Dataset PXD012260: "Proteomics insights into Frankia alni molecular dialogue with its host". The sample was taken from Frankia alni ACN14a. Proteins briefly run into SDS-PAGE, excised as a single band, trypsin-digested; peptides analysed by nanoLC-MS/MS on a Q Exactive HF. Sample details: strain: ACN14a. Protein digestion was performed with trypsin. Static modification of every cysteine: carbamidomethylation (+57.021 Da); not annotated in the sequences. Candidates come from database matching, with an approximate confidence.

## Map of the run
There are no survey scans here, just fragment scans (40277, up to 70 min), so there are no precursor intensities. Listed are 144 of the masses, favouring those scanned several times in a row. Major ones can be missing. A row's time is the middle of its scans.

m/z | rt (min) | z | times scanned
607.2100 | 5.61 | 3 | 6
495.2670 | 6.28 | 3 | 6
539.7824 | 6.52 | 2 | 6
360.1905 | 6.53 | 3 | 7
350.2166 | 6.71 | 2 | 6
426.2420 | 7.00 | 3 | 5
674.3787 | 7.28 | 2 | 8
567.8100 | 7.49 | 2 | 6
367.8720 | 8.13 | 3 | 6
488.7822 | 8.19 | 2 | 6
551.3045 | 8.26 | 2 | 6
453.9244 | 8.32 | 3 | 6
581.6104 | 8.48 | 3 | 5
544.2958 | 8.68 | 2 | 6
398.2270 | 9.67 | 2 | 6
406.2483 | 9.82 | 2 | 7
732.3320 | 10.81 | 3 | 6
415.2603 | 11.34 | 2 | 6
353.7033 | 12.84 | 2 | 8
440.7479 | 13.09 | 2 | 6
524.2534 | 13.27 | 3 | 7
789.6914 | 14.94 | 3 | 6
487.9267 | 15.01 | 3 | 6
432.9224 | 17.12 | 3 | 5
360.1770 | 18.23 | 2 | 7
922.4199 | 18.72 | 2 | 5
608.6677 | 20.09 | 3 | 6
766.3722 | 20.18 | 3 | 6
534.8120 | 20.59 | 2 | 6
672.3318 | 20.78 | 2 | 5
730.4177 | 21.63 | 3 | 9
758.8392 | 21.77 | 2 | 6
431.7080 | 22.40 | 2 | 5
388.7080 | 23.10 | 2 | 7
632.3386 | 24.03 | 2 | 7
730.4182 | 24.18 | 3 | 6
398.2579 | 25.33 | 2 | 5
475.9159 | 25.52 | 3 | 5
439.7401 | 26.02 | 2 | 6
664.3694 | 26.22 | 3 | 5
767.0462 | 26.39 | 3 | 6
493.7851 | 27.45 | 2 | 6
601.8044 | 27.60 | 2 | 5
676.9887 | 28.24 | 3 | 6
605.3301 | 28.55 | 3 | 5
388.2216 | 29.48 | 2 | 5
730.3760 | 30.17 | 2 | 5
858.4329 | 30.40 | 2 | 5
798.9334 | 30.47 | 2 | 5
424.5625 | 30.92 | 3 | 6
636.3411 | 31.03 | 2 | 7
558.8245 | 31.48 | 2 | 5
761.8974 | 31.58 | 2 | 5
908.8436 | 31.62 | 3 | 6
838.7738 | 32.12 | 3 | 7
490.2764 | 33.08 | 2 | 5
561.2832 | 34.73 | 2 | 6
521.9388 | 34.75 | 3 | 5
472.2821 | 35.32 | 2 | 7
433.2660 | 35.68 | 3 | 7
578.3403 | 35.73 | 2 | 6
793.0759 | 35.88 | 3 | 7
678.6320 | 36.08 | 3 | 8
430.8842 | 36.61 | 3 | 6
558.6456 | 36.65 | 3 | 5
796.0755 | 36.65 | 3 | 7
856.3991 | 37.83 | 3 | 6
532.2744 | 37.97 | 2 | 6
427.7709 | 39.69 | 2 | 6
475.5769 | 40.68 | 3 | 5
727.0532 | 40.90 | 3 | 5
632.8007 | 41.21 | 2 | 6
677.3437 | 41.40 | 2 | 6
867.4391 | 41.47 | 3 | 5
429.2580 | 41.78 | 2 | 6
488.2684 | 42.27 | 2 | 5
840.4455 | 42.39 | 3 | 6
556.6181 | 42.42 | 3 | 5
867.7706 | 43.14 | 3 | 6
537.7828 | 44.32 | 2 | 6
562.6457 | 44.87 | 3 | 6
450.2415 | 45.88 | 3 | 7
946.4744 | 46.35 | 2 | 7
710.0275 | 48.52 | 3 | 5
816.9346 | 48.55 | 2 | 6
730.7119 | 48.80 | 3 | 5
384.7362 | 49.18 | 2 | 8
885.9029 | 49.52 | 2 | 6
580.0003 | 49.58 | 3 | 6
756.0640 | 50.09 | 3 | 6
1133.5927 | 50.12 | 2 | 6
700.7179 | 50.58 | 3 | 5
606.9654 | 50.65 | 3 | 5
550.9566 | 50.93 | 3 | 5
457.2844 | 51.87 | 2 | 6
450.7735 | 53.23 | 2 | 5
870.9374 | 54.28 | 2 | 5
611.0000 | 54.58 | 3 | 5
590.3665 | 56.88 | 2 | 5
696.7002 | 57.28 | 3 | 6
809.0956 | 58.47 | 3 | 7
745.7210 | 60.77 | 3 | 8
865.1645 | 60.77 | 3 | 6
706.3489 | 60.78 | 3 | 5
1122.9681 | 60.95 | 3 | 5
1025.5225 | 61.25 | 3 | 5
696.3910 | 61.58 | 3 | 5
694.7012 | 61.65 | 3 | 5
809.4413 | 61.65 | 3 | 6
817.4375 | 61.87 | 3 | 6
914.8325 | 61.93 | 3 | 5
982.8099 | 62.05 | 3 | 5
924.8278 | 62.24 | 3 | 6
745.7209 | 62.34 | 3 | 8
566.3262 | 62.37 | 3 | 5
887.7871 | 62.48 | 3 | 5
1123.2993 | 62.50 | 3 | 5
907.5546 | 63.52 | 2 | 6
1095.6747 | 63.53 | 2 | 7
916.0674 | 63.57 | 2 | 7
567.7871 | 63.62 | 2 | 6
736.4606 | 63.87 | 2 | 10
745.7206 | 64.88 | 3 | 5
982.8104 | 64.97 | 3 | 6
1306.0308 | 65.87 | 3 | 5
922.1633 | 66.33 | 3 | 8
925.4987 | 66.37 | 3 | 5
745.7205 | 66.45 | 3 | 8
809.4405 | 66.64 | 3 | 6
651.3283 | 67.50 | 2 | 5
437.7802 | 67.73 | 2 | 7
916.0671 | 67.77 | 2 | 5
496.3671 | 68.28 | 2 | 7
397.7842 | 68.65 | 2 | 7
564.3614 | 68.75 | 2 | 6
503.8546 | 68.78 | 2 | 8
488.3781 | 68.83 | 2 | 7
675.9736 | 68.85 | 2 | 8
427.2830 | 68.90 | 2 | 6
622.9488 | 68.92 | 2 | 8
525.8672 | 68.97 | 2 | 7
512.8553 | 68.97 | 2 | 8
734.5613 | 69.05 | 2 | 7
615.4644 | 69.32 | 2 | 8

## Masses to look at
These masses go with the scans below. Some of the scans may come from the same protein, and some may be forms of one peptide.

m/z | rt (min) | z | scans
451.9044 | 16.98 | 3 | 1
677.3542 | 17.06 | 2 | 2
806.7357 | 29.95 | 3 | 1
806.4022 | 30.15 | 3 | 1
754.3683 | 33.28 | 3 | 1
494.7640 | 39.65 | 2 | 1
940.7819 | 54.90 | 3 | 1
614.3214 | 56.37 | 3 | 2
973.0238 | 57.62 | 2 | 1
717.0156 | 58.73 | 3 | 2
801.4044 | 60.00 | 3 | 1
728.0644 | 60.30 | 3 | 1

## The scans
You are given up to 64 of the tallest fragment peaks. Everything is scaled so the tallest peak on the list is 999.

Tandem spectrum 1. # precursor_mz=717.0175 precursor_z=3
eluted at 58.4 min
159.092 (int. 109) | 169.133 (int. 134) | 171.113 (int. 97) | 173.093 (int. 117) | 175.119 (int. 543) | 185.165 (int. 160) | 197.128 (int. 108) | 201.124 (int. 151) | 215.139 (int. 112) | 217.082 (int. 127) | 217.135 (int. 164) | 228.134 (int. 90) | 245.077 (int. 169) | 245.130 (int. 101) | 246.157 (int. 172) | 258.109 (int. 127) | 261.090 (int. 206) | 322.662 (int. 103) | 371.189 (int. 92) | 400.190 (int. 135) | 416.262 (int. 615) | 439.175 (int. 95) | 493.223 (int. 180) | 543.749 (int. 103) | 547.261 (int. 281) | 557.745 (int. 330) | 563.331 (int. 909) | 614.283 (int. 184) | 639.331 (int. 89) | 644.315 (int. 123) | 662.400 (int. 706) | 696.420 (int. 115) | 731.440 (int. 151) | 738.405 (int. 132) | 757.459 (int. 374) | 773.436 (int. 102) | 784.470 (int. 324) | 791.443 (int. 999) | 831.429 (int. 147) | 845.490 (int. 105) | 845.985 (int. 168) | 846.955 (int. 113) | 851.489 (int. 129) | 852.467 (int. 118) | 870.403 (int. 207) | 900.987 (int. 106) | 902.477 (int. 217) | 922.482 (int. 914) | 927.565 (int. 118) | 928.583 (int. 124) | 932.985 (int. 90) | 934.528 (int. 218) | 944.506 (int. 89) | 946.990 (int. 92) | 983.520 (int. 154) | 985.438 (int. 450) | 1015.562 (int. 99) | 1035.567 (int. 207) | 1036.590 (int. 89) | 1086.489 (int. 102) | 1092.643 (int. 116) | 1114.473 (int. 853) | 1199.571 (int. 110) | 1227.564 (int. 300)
Labelled peaks:
175.119 y(1) +R
246.157 y(2) +A
416.262 y(4) +GI
563.331 y(5) +F
662.400 y(6) +V
791.443 y(7) +E
922.482 y(8) +M
1035.567 y(9) +L
400.190 b(4)
547.261 b(5) +F
644.315 b(6) +P
322.662 b(6)^2
371.189 b(7)^2 +P
870.403 b(8) +E
985.438 b(9) +D
493.223 b(9)^2
1114.473 b(10) +E
557.745 b(10)^2
1227.564 b(11) +L
614.283 b(11)^2
773.436 y(7)-H2O
1086.489 a(10)
1199.571 a(11)
171.113 int(GI)
217.082 int(ED-CO)
217.135 int(FP-CO)
245.077 int(ED)
245.130 int(FP)
261.090 int(ME)
Possible identities:
1) AGDRFPPEDELMEVFGIAR (confidence 0.99)

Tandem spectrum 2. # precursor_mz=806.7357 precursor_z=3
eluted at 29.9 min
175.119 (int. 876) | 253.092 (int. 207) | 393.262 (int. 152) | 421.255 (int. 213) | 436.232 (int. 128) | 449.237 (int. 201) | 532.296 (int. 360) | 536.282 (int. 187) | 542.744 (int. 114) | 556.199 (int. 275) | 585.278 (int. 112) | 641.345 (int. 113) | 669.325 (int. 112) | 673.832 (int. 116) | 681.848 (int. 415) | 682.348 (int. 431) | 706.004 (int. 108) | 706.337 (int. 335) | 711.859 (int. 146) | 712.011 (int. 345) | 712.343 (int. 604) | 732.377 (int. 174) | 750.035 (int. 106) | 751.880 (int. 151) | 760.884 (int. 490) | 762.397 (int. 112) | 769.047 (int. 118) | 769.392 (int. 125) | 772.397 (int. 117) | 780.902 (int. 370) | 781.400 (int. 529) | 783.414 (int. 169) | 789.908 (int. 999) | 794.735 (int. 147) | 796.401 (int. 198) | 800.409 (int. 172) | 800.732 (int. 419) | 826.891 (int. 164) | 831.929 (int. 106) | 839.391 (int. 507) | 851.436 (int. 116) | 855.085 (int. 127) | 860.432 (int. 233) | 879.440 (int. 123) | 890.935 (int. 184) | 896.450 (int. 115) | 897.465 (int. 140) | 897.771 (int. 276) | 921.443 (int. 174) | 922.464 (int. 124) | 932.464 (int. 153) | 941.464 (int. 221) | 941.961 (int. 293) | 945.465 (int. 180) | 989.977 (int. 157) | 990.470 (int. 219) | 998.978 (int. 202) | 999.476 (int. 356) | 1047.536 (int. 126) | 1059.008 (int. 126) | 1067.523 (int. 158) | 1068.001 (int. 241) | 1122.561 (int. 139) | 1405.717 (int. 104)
Labelled peaks:
175.119 y(1) +R
532.296 y(5)
897.465 y(8) +HLD
449.237 y(8)^2
641.345 y(11)^2 +LRD
789.908 y(14)^2 +PAE
941.464 y(17)^2 +STD
998.978 y(18)^2 +D
712.011 y(19)^3 +H
421.255 b(4)
536.282 b(5) +D
839.391 b(8) +STD
1405.717 b(13)
732.377 y(13)-H2O^2
780.902 y(14)-H2O^2
781.400 y(14)-NH3^2
932.464 y(17)-H2O^2
989.977 y(18)-H2O^2
990.470 y(18)-NH3^2
1059.008 y(19)-NH3^2
393.262 a(4)
800.409 precursor-H2O^3
800.732 precursor-NH3^3
253.092 int(HD)
682.348 int(PAELRD)
712.343 y(19)^3 iso1
941.961 y(17)^2 iso1
999.476 y(18)^2 iso1
Possible identities:
1) GLIHDSTDPAELRDHLDSGGRR with an M+1 precursor (confidence 0.90)

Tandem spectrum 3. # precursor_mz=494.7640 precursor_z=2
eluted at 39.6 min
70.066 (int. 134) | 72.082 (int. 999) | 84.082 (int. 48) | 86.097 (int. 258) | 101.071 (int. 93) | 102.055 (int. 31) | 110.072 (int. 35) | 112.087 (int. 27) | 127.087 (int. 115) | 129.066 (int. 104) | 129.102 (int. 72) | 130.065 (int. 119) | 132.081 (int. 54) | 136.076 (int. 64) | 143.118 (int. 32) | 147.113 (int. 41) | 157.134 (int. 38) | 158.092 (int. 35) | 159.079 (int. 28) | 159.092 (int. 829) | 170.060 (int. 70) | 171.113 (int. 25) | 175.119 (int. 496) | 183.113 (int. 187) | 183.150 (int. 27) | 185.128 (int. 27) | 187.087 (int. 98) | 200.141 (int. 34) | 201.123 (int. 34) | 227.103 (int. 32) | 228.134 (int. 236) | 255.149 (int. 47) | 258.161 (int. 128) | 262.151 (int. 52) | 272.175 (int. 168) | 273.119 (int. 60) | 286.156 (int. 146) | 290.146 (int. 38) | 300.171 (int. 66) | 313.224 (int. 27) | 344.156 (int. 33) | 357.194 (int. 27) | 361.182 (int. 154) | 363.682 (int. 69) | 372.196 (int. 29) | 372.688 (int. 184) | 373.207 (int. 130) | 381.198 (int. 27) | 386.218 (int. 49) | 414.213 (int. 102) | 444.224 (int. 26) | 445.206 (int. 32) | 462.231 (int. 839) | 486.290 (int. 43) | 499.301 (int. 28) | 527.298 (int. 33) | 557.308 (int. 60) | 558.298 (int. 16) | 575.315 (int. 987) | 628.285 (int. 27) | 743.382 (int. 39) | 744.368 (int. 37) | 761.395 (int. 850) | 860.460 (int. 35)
Labelled peaks:
175.119 y(1) +R
290.146 y(2) +D
361.182 y(3) +A
462.231 y(4) +T
575.315 y(5) +L
761.395 y(6) +W
381.198 y(6)^2
860.460 y(7) +V
129.066 b(2) +GA
228.134 b(3) +V
414.213 b(4) +W
527.298 b(5) +L
158.092 y(1)-NH3
273.119 y(2)-NH3
344.156 y(3)-NH3
444.224 y(4)-H2O
445.206 y(4)-NH3
557.308 y(5)-H2O
743.382 y(6)-H2O
744.368 y(6)-NH3
372.196 y(6)-H2O^2
372.688 y(6)-NH3^2
101.071 a(2)
200.141 a(3)
386.218 a(4)
499.301 a(5)
143.118 int(AV-CO)
171.113 int(AV)
258.161 int(VW-CO)
272.175 int(WL-CO)
286.156 int(VW)
300.171 int(WL)
357.194 int(AVW)
72.082 immonium V
86.097 immonium L/I
112.087 immonium R-NH3
159.092 immonium W
Possible identities:
1) GAVWLTADR (confidence 0.99)

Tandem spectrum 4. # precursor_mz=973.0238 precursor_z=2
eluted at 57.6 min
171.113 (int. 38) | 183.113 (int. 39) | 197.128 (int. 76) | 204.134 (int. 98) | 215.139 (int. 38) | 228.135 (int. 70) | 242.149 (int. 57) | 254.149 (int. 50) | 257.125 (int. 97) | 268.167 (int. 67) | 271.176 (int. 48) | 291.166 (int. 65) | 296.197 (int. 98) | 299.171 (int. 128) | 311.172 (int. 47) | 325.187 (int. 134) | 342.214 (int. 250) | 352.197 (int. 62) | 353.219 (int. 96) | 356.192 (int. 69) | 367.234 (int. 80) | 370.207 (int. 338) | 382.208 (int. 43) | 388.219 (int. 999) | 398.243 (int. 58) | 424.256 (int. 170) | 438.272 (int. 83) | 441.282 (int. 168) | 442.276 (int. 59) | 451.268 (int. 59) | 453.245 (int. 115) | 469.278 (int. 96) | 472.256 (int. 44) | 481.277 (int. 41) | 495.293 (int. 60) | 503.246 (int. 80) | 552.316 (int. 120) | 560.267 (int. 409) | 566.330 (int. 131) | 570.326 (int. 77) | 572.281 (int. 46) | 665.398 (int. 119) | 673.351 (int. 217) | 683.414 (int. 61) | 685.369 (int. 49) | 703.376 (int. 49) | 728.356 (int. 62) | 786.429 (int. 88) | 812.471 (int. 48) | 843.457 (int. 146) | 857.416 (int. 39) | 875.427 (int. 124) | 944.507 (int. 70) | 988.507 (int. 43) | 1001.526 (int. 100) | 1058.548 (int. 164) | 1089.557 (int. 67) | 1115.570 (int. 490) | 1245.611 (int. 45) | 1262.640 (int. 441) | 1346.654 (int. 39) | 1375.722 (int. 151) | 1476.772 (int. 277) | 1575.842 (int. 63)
Labelled peaks:
204.134 y(2) +GK
291.166 y(3) +S
388.219 y(4) +P
503.246 y(5) +D
560.267 y(6) +G
673.351 y(7) +I
786.429 y(8) +L
843.457 y(9) +G
1058.548 y(12) +GGT
1115.570 y(13) +G
1262.640 y(14) +F
1375.722 y(15) +L
1476.772 y(16) +T
1575.842 y(17) +V
242.149 b(3) +AGL
299.171 b(4) +G
370.207 b(5) +A
469.278 b(6) +V
570.326 b(7) +T
683.414 b(8) +L
1245.611 y(14)-NH3
352.197 b(5)-H2O
451.268 b(6)-H2O
552.316 b(7)-H2O
665.398 b(8)-H2O
812.471 b(9)-H2O
271.176 a(4)
342.214 a(5)
441.282 a(6)
171.113 int(GL)
197.128 int(TL-H2O)
215.139 int(TL)
228.135 int(GLG)
Possible identities:
1) AGLGAVTLFGGGTGLIGDPSGK (confidence 0.99)

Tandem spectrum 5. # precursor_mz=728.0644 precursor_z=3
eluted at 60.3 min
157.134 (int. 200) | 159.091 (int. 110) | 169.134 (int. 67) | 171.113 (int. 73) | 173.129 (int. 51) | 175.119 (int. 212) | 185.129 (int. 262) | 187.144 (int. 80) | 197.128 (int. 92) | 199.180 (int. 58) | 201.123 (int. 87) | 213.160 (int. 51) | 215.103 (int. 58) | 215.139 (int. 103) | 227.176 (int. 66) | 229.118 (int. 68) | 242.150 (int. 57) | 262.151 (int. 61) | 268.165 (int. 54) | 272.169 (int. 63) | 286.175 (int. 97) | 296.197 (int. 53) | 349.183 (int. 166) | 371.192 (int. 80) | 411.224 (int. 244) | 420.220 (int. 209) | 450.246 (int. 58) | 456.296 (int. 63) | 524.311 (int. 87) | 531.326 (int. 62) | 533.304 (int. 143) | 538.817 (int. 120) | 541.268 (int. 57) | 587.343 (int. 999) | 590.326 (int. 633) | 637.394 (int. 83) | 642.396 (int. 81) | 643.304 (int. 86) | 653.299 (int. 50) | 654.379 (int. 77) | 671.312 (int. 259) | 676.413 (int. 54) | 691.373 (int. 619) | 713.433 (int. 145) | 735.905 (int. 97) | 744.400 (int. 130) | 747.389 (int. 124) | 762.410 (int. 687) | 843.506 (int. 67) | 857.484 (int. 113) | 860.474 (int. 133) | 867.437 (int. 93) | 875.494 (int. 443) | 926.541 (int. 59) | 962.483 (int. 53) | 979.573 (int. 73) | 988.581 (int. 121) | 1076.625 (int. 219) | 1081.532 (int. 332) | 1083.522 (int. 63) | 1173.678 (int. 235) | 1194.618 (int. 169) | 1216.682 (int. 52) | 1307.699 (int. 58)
Labelled peaks:
175.119 y(1) +R
262.151 y(2) +S
349.183 y(3) +S
420.220 y(4) +A
533.304 y(5) +L
590.326 y(6) +G
691.373 y(7) +T
762.410 y(8) +A
875.494 y(9) +L
988.581 y(10) +L
1216.682 y(12) +DL
185.129 b(2) +LA
371.192 b(4) +AD
671.312 b(7) +GGW
867.437 b(9) +PV
1081.532 b(11) +VD
1194.618 b(12) +L
1307.699 b(13) +L
744.400 y(8)-H2O
857.484 y(9)-H2O
653.299 b(7)-H2O
157.134 a(2)
169.134 int(PV-CO)
197.128 int(PV)
199.180 int(LL-CO)
201.123 int(DL-CO)
215.103 int(VD)
227.176 int(LL)
229.118 int(DL)
242.150 int(GLA)
268.165 int(LAT-H2O)
286.175 int(LAT)
296.197 int(PVV)
411.224 int(PVVD)
524.311 int(PVVDL)
637.394 int(PVVDLL)
159.091 immonium W
Possible identities:
1) LAADGGWPVVDLLLATGLASSR (confidence 0.99)
Likely also present: GLLPPGFVLLGFAR [z=2] - b(2) 171.113, y(4) 450.246, y(6) 676.413, y(9) 979.573, y(10) 1076.625, y(11) 1173.678

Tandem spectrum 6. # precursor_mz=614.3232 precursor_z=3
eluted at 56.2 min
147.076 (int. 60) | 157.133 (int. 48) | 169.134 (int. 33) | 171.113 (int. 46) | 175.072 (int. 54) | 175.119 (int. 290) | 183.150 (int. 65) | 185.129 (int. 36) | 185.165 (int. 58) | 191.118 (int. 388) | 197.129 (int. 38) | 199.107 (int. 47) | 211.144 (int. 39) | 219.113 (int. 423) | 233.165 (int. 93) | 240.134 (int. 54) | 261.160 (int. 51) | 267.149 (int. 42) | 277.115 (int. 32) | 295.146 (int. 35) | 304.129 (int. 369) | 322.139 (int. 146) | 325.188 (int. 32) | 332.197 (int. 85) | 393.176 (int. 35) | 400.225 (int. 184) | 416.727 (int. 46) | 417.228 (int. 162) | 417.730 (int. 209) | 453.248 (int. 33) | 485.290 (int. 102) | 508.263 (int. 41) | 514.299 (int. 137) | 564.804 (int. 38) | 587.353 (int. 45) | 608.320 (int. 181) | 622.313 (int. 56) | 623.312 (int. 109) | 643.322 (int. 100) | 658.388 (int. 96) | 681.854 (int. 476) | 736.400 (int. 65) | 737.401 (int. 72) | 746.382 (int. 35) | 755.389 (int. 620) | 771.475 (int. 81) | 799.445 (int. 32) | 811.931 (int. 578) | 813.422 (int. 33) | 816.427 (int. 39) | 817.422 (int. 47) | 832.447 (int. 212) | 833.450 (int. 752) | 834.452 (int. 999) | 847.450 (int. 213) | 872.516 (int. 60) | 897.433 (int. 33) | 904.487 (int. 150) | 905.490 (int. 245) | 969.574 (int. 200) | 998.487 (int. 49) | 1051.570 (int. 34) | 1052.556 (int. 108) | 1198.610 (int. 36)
Labelled peaks:
175.119 y(1) +R
514.299 y(4) +PLE
799.445 y(6) +RE
400.225 y(6)^2
508.263 y(8)^2 +TD
564.804 y(9)^2 +L
608.320 y(10)^2 +S
681.854 y(11)^2 +F
755.389 y(12)^2 +F
811.931 y(13)^2 +L
847.450 y(14)^2 +A
219.113 b(2) +FA
332.197 b(3) +L
998.487 y(8)-NH3
746.382 y(12)-H2O^2
191.118 a(2)
157.133 int(AL-CO)
183.150 int(PL-CO)
185.129 int(AL)
211.144 int(PL)
233.165 int(LF-CO)
261.160 int(LF)
267.149 int(FF-CO)
295.146 int(FF)
Possible identities:
1) FALFFSLTDREPLER (confidence 0.99)
Likely also present: ASVPTIAALLDR [z=2] - y(5) 587.353, y(6) 658.388, y(7) 771.475, y(8) 872.516, y(9) 969.574

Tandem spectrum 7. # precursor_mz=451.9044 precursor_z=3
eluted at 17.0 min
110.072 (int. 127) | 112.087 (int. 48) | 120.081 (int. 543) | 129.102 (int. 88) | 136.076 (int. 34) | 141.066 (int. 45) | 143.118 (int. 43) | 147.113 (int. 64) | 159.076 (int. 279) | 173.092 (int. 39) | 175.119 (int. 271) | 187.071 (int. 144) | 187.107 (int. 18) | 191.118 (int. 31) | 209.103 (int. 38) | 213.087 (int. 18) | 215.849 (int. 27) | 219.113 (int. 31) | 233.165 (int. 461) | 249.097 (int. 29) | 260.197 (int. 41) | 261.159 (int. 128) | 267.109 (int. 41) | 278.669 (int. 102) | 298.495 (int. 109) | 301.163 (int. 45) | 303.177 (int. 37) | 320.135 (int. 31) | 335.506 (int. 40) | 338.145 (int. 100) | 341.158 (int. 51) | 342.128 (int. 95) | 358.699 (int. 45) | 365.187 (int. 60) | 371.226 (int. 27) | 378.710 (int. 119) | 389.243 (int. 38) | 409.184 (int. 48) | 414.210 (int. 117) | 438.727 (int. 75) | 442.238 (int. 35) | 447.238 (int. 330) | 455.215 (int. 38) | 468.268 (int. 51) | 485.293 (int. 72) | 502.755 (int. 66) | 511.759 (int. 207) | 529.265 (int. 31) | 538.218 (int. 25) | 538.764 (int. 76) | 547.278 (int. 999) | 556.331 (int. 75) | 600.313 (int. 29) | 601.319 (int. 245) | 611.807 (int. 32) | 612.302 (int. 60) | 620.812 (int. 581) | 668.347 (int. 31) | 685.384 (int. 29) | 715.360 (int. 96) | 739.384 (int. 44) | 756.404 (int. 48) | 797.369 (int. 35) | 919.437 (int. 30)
Labelled peaks:
175.119 y(1) +R
485.293 y(4) +PGR
556.331 y(5) +A
278.669 y(5)^2
756.404 y(7) +AE
378.710 y(7)^2
447.238 y(8)^2 +H
511.759 y(9)^2 +E
547.278 y(10)^2 +A
365.187 y(10)^3
620.812 y(11)^2 +F
414.210 y(11)^3
261.159 b(2) +LF
468.268 y(4)-NH3
668.347 y(6)-NH3
739.384 y(7)-NH3
438.727 y(8)-NH3^2
502.755 y(9)-H2O^2
538.764 y(10)-NH3^2
611.807 y(11)-H2O^2
612.302 y(11)-NH3^2
233.165 a(2)
191.118 int(FA-CO)
209.103 int(HA)
219.113 int(FA)
249.097 int(EH-H2O)
267.109 int(EH)
320.135 int(AEH-H2O)
338.145 int(AEH)
409.184 int(AEHA)
110.072 immonium H
112.087 immonium R-NH3
120.081 immonium F
Possible identities:
1) LFAEHAEAPGRR (confidence 0.99)

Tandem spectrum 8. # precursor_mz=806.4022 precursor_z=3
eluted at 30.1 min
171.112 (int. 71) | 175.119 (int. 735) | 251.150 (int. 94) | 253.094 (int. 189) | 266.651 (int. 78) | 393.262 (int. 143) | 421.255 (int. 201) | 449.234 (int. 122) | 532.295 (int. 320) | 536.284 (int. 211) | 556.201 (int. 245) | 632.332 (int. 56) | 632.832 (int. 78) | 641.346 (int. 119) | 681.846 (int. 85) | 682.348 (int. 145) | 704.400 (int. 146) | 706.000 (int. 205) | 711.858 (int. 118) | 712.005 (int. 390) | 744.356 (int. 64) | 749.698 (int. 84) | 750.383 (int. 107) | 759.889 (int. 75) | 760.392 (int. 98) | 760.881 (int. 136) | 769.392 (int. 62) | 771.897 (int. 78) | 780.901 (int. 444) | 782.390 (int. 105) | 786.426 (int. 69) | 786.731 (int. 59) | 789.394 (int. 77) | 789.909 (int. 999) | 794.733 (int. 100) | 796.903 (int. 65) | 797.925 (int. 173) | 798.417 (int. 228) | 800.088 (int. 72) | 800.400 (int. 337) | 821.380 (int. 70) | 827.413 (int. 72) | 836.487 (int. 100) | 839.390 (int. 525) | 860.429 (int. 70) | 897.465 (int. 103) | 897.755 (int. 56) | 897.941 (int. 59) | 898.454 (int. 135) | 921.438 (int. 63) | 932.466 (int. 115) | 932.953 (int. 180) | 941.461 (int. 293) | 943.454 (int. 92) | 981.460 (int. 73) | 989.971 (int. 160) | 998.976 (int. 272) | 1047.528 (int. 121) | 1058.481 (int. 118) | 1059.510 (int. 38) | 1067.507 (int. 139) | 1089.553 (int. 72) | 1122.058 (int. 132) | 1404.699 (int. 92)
Labelled peaks:
175.119 y(1) +R
532.295 y(5)
266.651 y(5)^2
897.465 y(8) +HLD
449.234 y(8)^2
641.346 y(11)^2 +LRD
789.909 y(14)^2 +PAE
897.941 y(16)^2 +TD
941.461 y(17)^2 +S
998.976 y(18)^2 +D
1067.507 y(19)^2 +H
712.005 y(19)^3
749.698 y(20)^3 +I
171.112 b(2) +GL
421.255 b(4) +IH
536.284 b(5) +D
839.390 b(8) +STD
943.454 b(17)^2
632.332 y(11)-H2O^2
632.832 y(11)-NH3^2
780.901 y(14)-H2O^2
932.466 y(17)-H2O^2
932.953 y(17)-NH3^2
989.971 y(18)-H2O^2
821.380 b(8)-H2O
393.262 a(4)
800.400 precursor-H2O^3
251.150 int(IH)
253.094 int(HD)
682.348 int(PAELRD)
Possible identities:
1) GLIHDSTDPAELRDHLDSGGRR (confidence 0.99)

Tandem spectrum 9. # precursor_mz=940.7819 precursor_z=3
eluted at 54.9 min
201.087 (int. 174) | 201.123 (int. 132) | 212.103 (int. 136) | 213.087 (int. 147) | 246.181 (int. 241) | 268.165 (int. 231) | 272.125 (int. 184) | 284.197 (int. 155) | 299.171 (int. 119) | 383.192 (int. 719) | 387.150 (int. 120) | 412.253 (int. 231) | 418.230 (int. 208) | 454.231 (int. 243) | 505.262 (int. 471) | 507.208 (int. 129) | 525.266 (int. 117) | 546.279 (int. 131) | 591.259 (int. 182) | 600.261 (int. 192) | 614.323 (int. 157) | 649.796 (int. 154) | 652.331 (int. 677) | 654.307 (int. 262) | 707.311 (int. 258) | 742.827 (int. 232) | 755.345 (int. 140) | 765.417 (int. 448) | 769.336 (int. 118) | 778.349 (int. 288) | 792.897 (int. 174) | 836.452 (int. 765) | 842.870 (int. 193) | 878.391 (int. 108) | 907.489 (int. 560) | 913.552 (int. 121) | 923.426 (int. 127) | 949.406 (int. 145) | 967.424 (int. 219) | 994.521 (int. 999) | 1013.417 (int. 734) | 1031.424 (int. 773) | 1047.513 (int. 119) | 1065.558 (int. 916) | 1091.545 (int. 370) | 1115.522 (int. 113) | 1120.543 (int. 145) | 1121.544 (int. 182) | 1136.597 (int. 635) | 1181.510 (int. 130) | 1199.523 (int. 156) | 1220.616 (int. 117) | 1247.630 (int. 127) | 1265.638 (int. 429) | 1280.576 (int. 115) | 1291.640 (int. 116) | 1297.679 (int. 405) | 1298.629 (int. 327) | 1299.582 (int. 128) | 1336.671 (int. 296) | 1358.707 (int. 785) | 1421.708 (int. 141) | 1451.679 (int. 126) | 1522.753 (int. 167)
Labelled peaks:
246.181 y(2) +VK
418.230 y(4) +GD
505.262 y(5) +S
652.331 y(6) +F
765.417 y(7) +L
836.452 y(8) +A
907.489 y(9) +A
994.521 y(10) +S
1065.558 y(11) +A
1136.597 y(12) +A
1265.638 y(13) +E
1336.671 y(14) +A
1031.424 b(9)
1199.523 b(11) +PA
600.261 b(11)^2
649.796 b(12)^2 +V
707.311 b(13)^2 +D
742.827 b(14)^2 +A
778.349 b(15)^2 +A
842.870 b(16)^2 +E
878.391 b(17)^2 +A
1247.630 y(13)-H2O
1047.513 y(22)-H2O^2
213.087 b(2)-CH4SO
1013.417 b(9)-H2O
507.208 b(9)-H2O^2
1181.510 b(11)-H2O
591.259 b(11)-H2O^2
1280.576 b(12)-H2O
769.336 b(15)-H2O^2
201.087 int(AE)
268.165 int(PAV)
272.125 int(AAE)
383.192 int(PAVD)
387.150 int(DAAE)
454.231 int(PAVDA)
525.266 int(PAVDAA)
Possible identities:
1) EM[Oxidation]TALM[Oxidation]HGQPAVDAAEAASAALFSGDVK (confidence 0.99)

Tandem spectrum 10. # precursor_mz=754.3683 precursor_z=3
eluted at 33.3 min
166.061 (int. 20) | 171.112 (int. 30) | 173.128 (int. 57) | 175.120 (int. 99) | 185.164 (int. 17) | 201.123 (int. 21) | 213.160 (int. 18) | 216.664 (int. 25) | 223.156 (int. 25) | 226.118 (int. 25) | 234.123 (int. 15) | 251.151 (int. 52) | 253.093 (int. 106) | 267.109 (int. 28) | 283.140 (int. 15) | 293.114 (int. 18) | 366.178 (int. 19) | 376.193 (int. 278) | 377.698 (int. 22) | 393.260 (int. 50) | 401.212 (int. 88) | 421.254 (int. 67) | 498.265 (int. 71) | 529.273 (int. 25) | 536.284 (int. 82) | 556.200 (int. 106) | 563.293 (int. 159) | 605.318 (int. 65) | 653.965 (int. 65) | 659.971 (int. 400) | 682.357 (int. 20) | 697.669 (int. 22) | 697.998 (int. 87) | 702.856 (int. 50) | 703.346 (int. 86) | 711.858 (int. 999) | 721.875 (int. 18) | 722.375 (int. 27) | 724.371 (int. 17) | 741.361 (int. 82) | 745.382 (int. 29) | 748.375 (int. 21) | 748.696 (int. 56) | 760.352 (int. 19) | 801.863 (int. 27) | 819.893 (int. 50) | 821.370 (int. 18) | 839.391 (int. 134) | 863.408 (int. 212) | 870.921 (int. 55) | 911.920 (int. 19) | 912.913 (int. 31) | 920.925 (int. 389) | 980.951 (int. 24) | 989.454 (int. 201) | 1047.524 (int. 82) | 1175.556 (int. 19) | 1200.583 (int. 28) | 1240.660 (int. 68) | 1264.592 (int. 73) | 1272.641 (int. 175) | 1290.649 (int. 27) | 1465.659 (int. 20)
Relative to scan 8, this peptide measures about 156.10 Da lighter. Recurring here: scan 8's b(2), b(4), b(5), b(8) and y(1). Shifted by that mass, divided by the ion's charge: that scan's y(5) to 376.193 (y(4) here), y(8) to 741.361 (y(7) here), y(11)^2 to 563.293 (y(10)^2 here), y(14)^2 to 711.858 (y(13)^2 here), y(16)^2 to 819.893 (y(15)^2 here).
Labelled peaks:
175.120 y(1) +R
376.193 y(4) +SGG
741.361 y(7) +HLD
563.293 y(10)^2 +LRD
711.858 y(13)^2 +PAE
819.893 y(15)^2 +TD
863.408 y(16)^2 +S
920.925 y(17)^2 +D
989.454 y(18)^2 +H
659.971 y(18)^3
697.669 y(19)^3 +I
171.112 b(2) +GL
421.254 b(4) +IH
536.284 b(5) +D
724.371 b(7) +ST
839.391 b(8) +D
703.346 b(13)^2
702.856 y(13)-H2O^2
760.352 y(14)-H2O^2
911.920 y(17)-H2O^2
980.951 y(18)-NH3^2
821.370 b(8)-H2O
393.260 a(4)
748.375 precursor-H2O^3
748.696 precursor-NH3^3
223.156 int(IH-CO)
251.151 int(IH)
253.093 int(HD)
366.178 int(IHD)
682.357 int(PAELRD)
Possible identities:
1) GLIHDSTDPAELRDHLDSGGR (confidence 0.99)

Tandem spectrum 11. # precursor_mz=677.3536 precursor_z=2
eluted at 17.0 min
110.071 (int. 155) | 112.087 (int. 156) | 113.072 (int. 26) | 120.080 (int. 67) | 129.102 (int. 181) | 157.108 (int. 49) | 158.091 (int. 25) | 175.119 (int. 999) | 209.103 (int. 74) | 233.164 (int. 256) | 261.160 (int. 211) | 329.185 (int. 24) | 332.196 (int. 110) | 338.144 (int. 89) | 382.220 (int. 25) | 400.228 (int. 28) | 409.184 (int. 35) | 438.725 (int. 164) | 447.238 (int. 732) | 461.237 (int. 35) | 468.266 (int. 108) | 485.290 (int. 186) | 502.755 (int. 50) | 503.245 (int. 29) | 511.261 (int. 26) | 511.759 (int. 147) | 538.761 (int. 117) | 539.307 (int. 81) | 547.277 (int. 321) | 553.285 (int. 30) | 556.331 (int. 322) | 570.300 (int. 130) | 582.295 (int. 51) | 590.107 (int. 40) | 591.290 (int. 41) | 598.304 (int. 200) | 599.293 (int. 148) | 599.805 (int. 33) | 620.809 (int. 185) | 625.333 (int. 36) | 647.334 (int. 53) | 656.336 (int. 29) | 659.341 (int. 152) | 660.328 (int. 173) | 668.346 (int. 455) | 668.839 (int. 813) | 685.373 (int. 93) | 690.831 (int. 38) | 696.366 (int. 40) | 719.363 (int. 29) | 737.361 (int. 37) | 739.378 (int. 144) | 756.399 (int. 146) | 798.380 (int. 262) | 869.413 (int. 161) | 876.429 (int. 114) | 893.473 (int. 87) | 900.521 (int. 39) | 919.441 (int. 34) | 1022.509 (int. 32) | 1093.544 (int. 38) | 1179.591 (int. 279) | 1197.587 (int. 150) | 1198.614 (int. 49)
Same neutral mass as scan 7, at another charge and at about the same time. The peaks in common include scan 7's b(2), y(1), y(4), y(5), y(8)^2, y(9)^2, y(10)^2 and y(11)^2.
Labelled peaks:
175.119 y(1) +R
485.290 y(4) +PGR
556.331 y(5) +A
685.373 y(6) +E
893.473 y(8) +HA
447.238 y(8)^2
1022.509 y(9) +E
511.759 y(9)^2
1093.544 y(10) +A
547.277 y(10)^2
620.809 y(11)^2 +F
261.160 b(2) +LF
332.196 b(3) +A
461.237 b(4) +E
598.304 b(5) +H
798.380 b(7) +AE
869.413 b(8) +A
1179.591 b(11) +PGR
157.108 y(1)-H2O
158.091 y(1)-NH3
468.266 y(4)-NH3
539.307 y(5)-NH3
739.378 y(7)-NH3
438.725 y(8)-NH3^2
502.755 y(9)-H2O^2
538.761 y(10)-NH3^2
503.245 b(10)-H2O^2
233.164 a(2)
570.300 a(5)
668.346 precursor-H2O^2
668.839 precursor-NH3^2
209.103 int(HA)
338.144 int(AEH)
382.220 int(APGR)
409.184 int(AEHA)
110.071 immonium H
112.087 immonium R-NH3
120.080 immonium F
Possible identities:
1) LFAEHAEAPGRR (confidence 0.99)

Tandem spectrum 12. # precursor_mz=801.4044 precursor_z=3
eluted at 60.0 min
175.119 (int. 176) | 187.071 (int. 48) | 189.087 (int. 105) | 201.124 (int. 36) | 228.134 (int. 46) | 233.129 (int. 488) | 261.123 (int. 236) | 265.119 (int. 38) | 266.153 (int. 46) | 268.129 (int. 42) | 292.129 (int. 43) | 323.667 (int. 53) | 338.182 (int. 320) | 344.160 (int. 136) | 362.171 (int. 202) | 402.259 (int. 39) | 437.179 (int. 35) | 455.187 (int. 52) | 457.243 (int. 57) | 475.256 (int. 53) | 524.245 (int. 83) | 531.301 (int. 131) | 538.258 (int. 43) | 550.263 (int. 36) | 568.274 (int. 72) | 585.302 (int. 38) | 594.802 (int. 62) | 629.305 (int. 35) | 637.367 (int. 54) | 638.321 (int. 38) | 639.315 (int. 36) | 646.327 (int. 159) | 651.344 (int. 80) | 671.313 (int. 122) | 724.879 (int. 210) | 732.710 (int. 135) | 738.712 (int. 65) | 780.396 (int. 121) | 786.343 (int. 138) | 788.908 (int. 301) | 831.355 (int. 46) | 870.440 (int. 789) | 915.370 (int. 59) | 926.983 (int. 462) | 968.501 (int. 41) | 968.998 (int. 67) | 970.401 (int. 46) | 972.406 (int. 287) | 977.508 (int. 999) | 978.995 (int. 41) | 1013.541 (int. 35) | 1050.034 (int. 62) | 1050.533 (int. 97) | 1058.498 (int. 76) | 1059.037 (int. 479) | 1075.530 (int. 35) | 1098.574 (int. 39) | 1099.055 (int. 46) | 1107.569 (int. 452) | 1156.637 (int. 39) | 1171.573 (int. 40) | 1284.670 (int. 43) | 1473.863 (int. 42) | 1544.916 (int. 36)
Labelled peaks:
175.119 y(1) +R
402.259 y(3) +AR
531.301 y(4) +E
266.153 y(4)^2
646.327 y(5) +D
323.667 y(5)^2
538.258 y(9)^2
594.802 y(10)^2 +I
651.344 y(11)^2 +L
724.879 y(12)^2 +F
788.908 y(13)^2 +Q
870.440 y(14)^2 +Y
926.983 y(15)^2 +L
977.508 y(16)^2 +T
1059.037 y(17)^2 +Y
1107.569 y(18)^2 +P
738.712 y(18)^3
189.087 b(2) +TS
629.305 y(5)-NH3
831.355 y(7)-NH3
1171.573 y(10)-NH3
780.396 y(13)-NH3^2
968.501 y(16)-H2O^2
968.998 y(16)-NH3^2
1050.034 y(17)-H2O^2
1050.533 y(17)-NH3^2
1099.055 y(18)-NH3^2
268.129 b(3)-H2O
201.124 int(LS)
228.134 int(IN)
233.129 int(PY-CO)
261.123 int(PY)
265.119 int(YT)
292.129 int(YQ)
344.160 int(PYT-H2O)
362.171 int(PYT)
475.256 int(PYTL)
638.321 int(PYTLY)
Possible identities:
1) TSPYTLYQFLINLSDDEARR (confidence 0.99)

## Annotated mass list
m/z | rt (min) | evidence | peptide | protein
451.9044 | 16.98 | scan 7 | LFAEHAEAPGRR | tyrS
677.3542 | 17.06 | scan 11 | LFAEHAEAPGRR | tyrS
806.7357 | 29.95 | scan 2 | GLIHDSTDPAELRDHLDSGGRR with an M+1 precursor | tyrS
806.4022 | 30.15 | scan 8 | GLIHDSTDPAELRDHLDSGGRR | tyrS
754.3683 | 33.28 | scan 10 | GLIHDSTDPAELRDHLDSGGR | tyrS
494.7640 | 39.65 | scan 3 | GAVWLTADR | tyrS
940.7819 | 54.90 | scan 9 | EM[Oxidation]TALM[Oxidation]HGQPAVDAAEAASAALFSGDVK | tyrS
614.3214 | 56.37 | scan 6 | FALFFSLTDREPLER | tyrS
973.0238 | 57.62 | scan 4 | AGLGAVTLFGGGTGLIGDPSGK | tyrS
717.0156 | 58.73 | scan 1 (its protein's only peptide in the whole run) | AGDRFPPEDELMEVFGIAR | GntR-family transcriptional regulator (Q0RLX9) (rests on one peptide)
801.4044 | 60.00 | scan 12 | TSPYTLYQFLINLSDDEARR | tyrS
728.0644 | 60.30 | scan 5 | LAADGGWPVVDLLLATGLASSR | tyrS

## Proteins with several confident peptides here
- Scans 2, 3, 4, 5, 6, 7, 8, 9, 10, 11 and 12: 9 peptides of Tyrosine--tRNA ligase (tyrS, Q0RCE1). These scans cover residues 13-34, 63-84, 242-297, 306-333 and 357-378 of its 429 residues.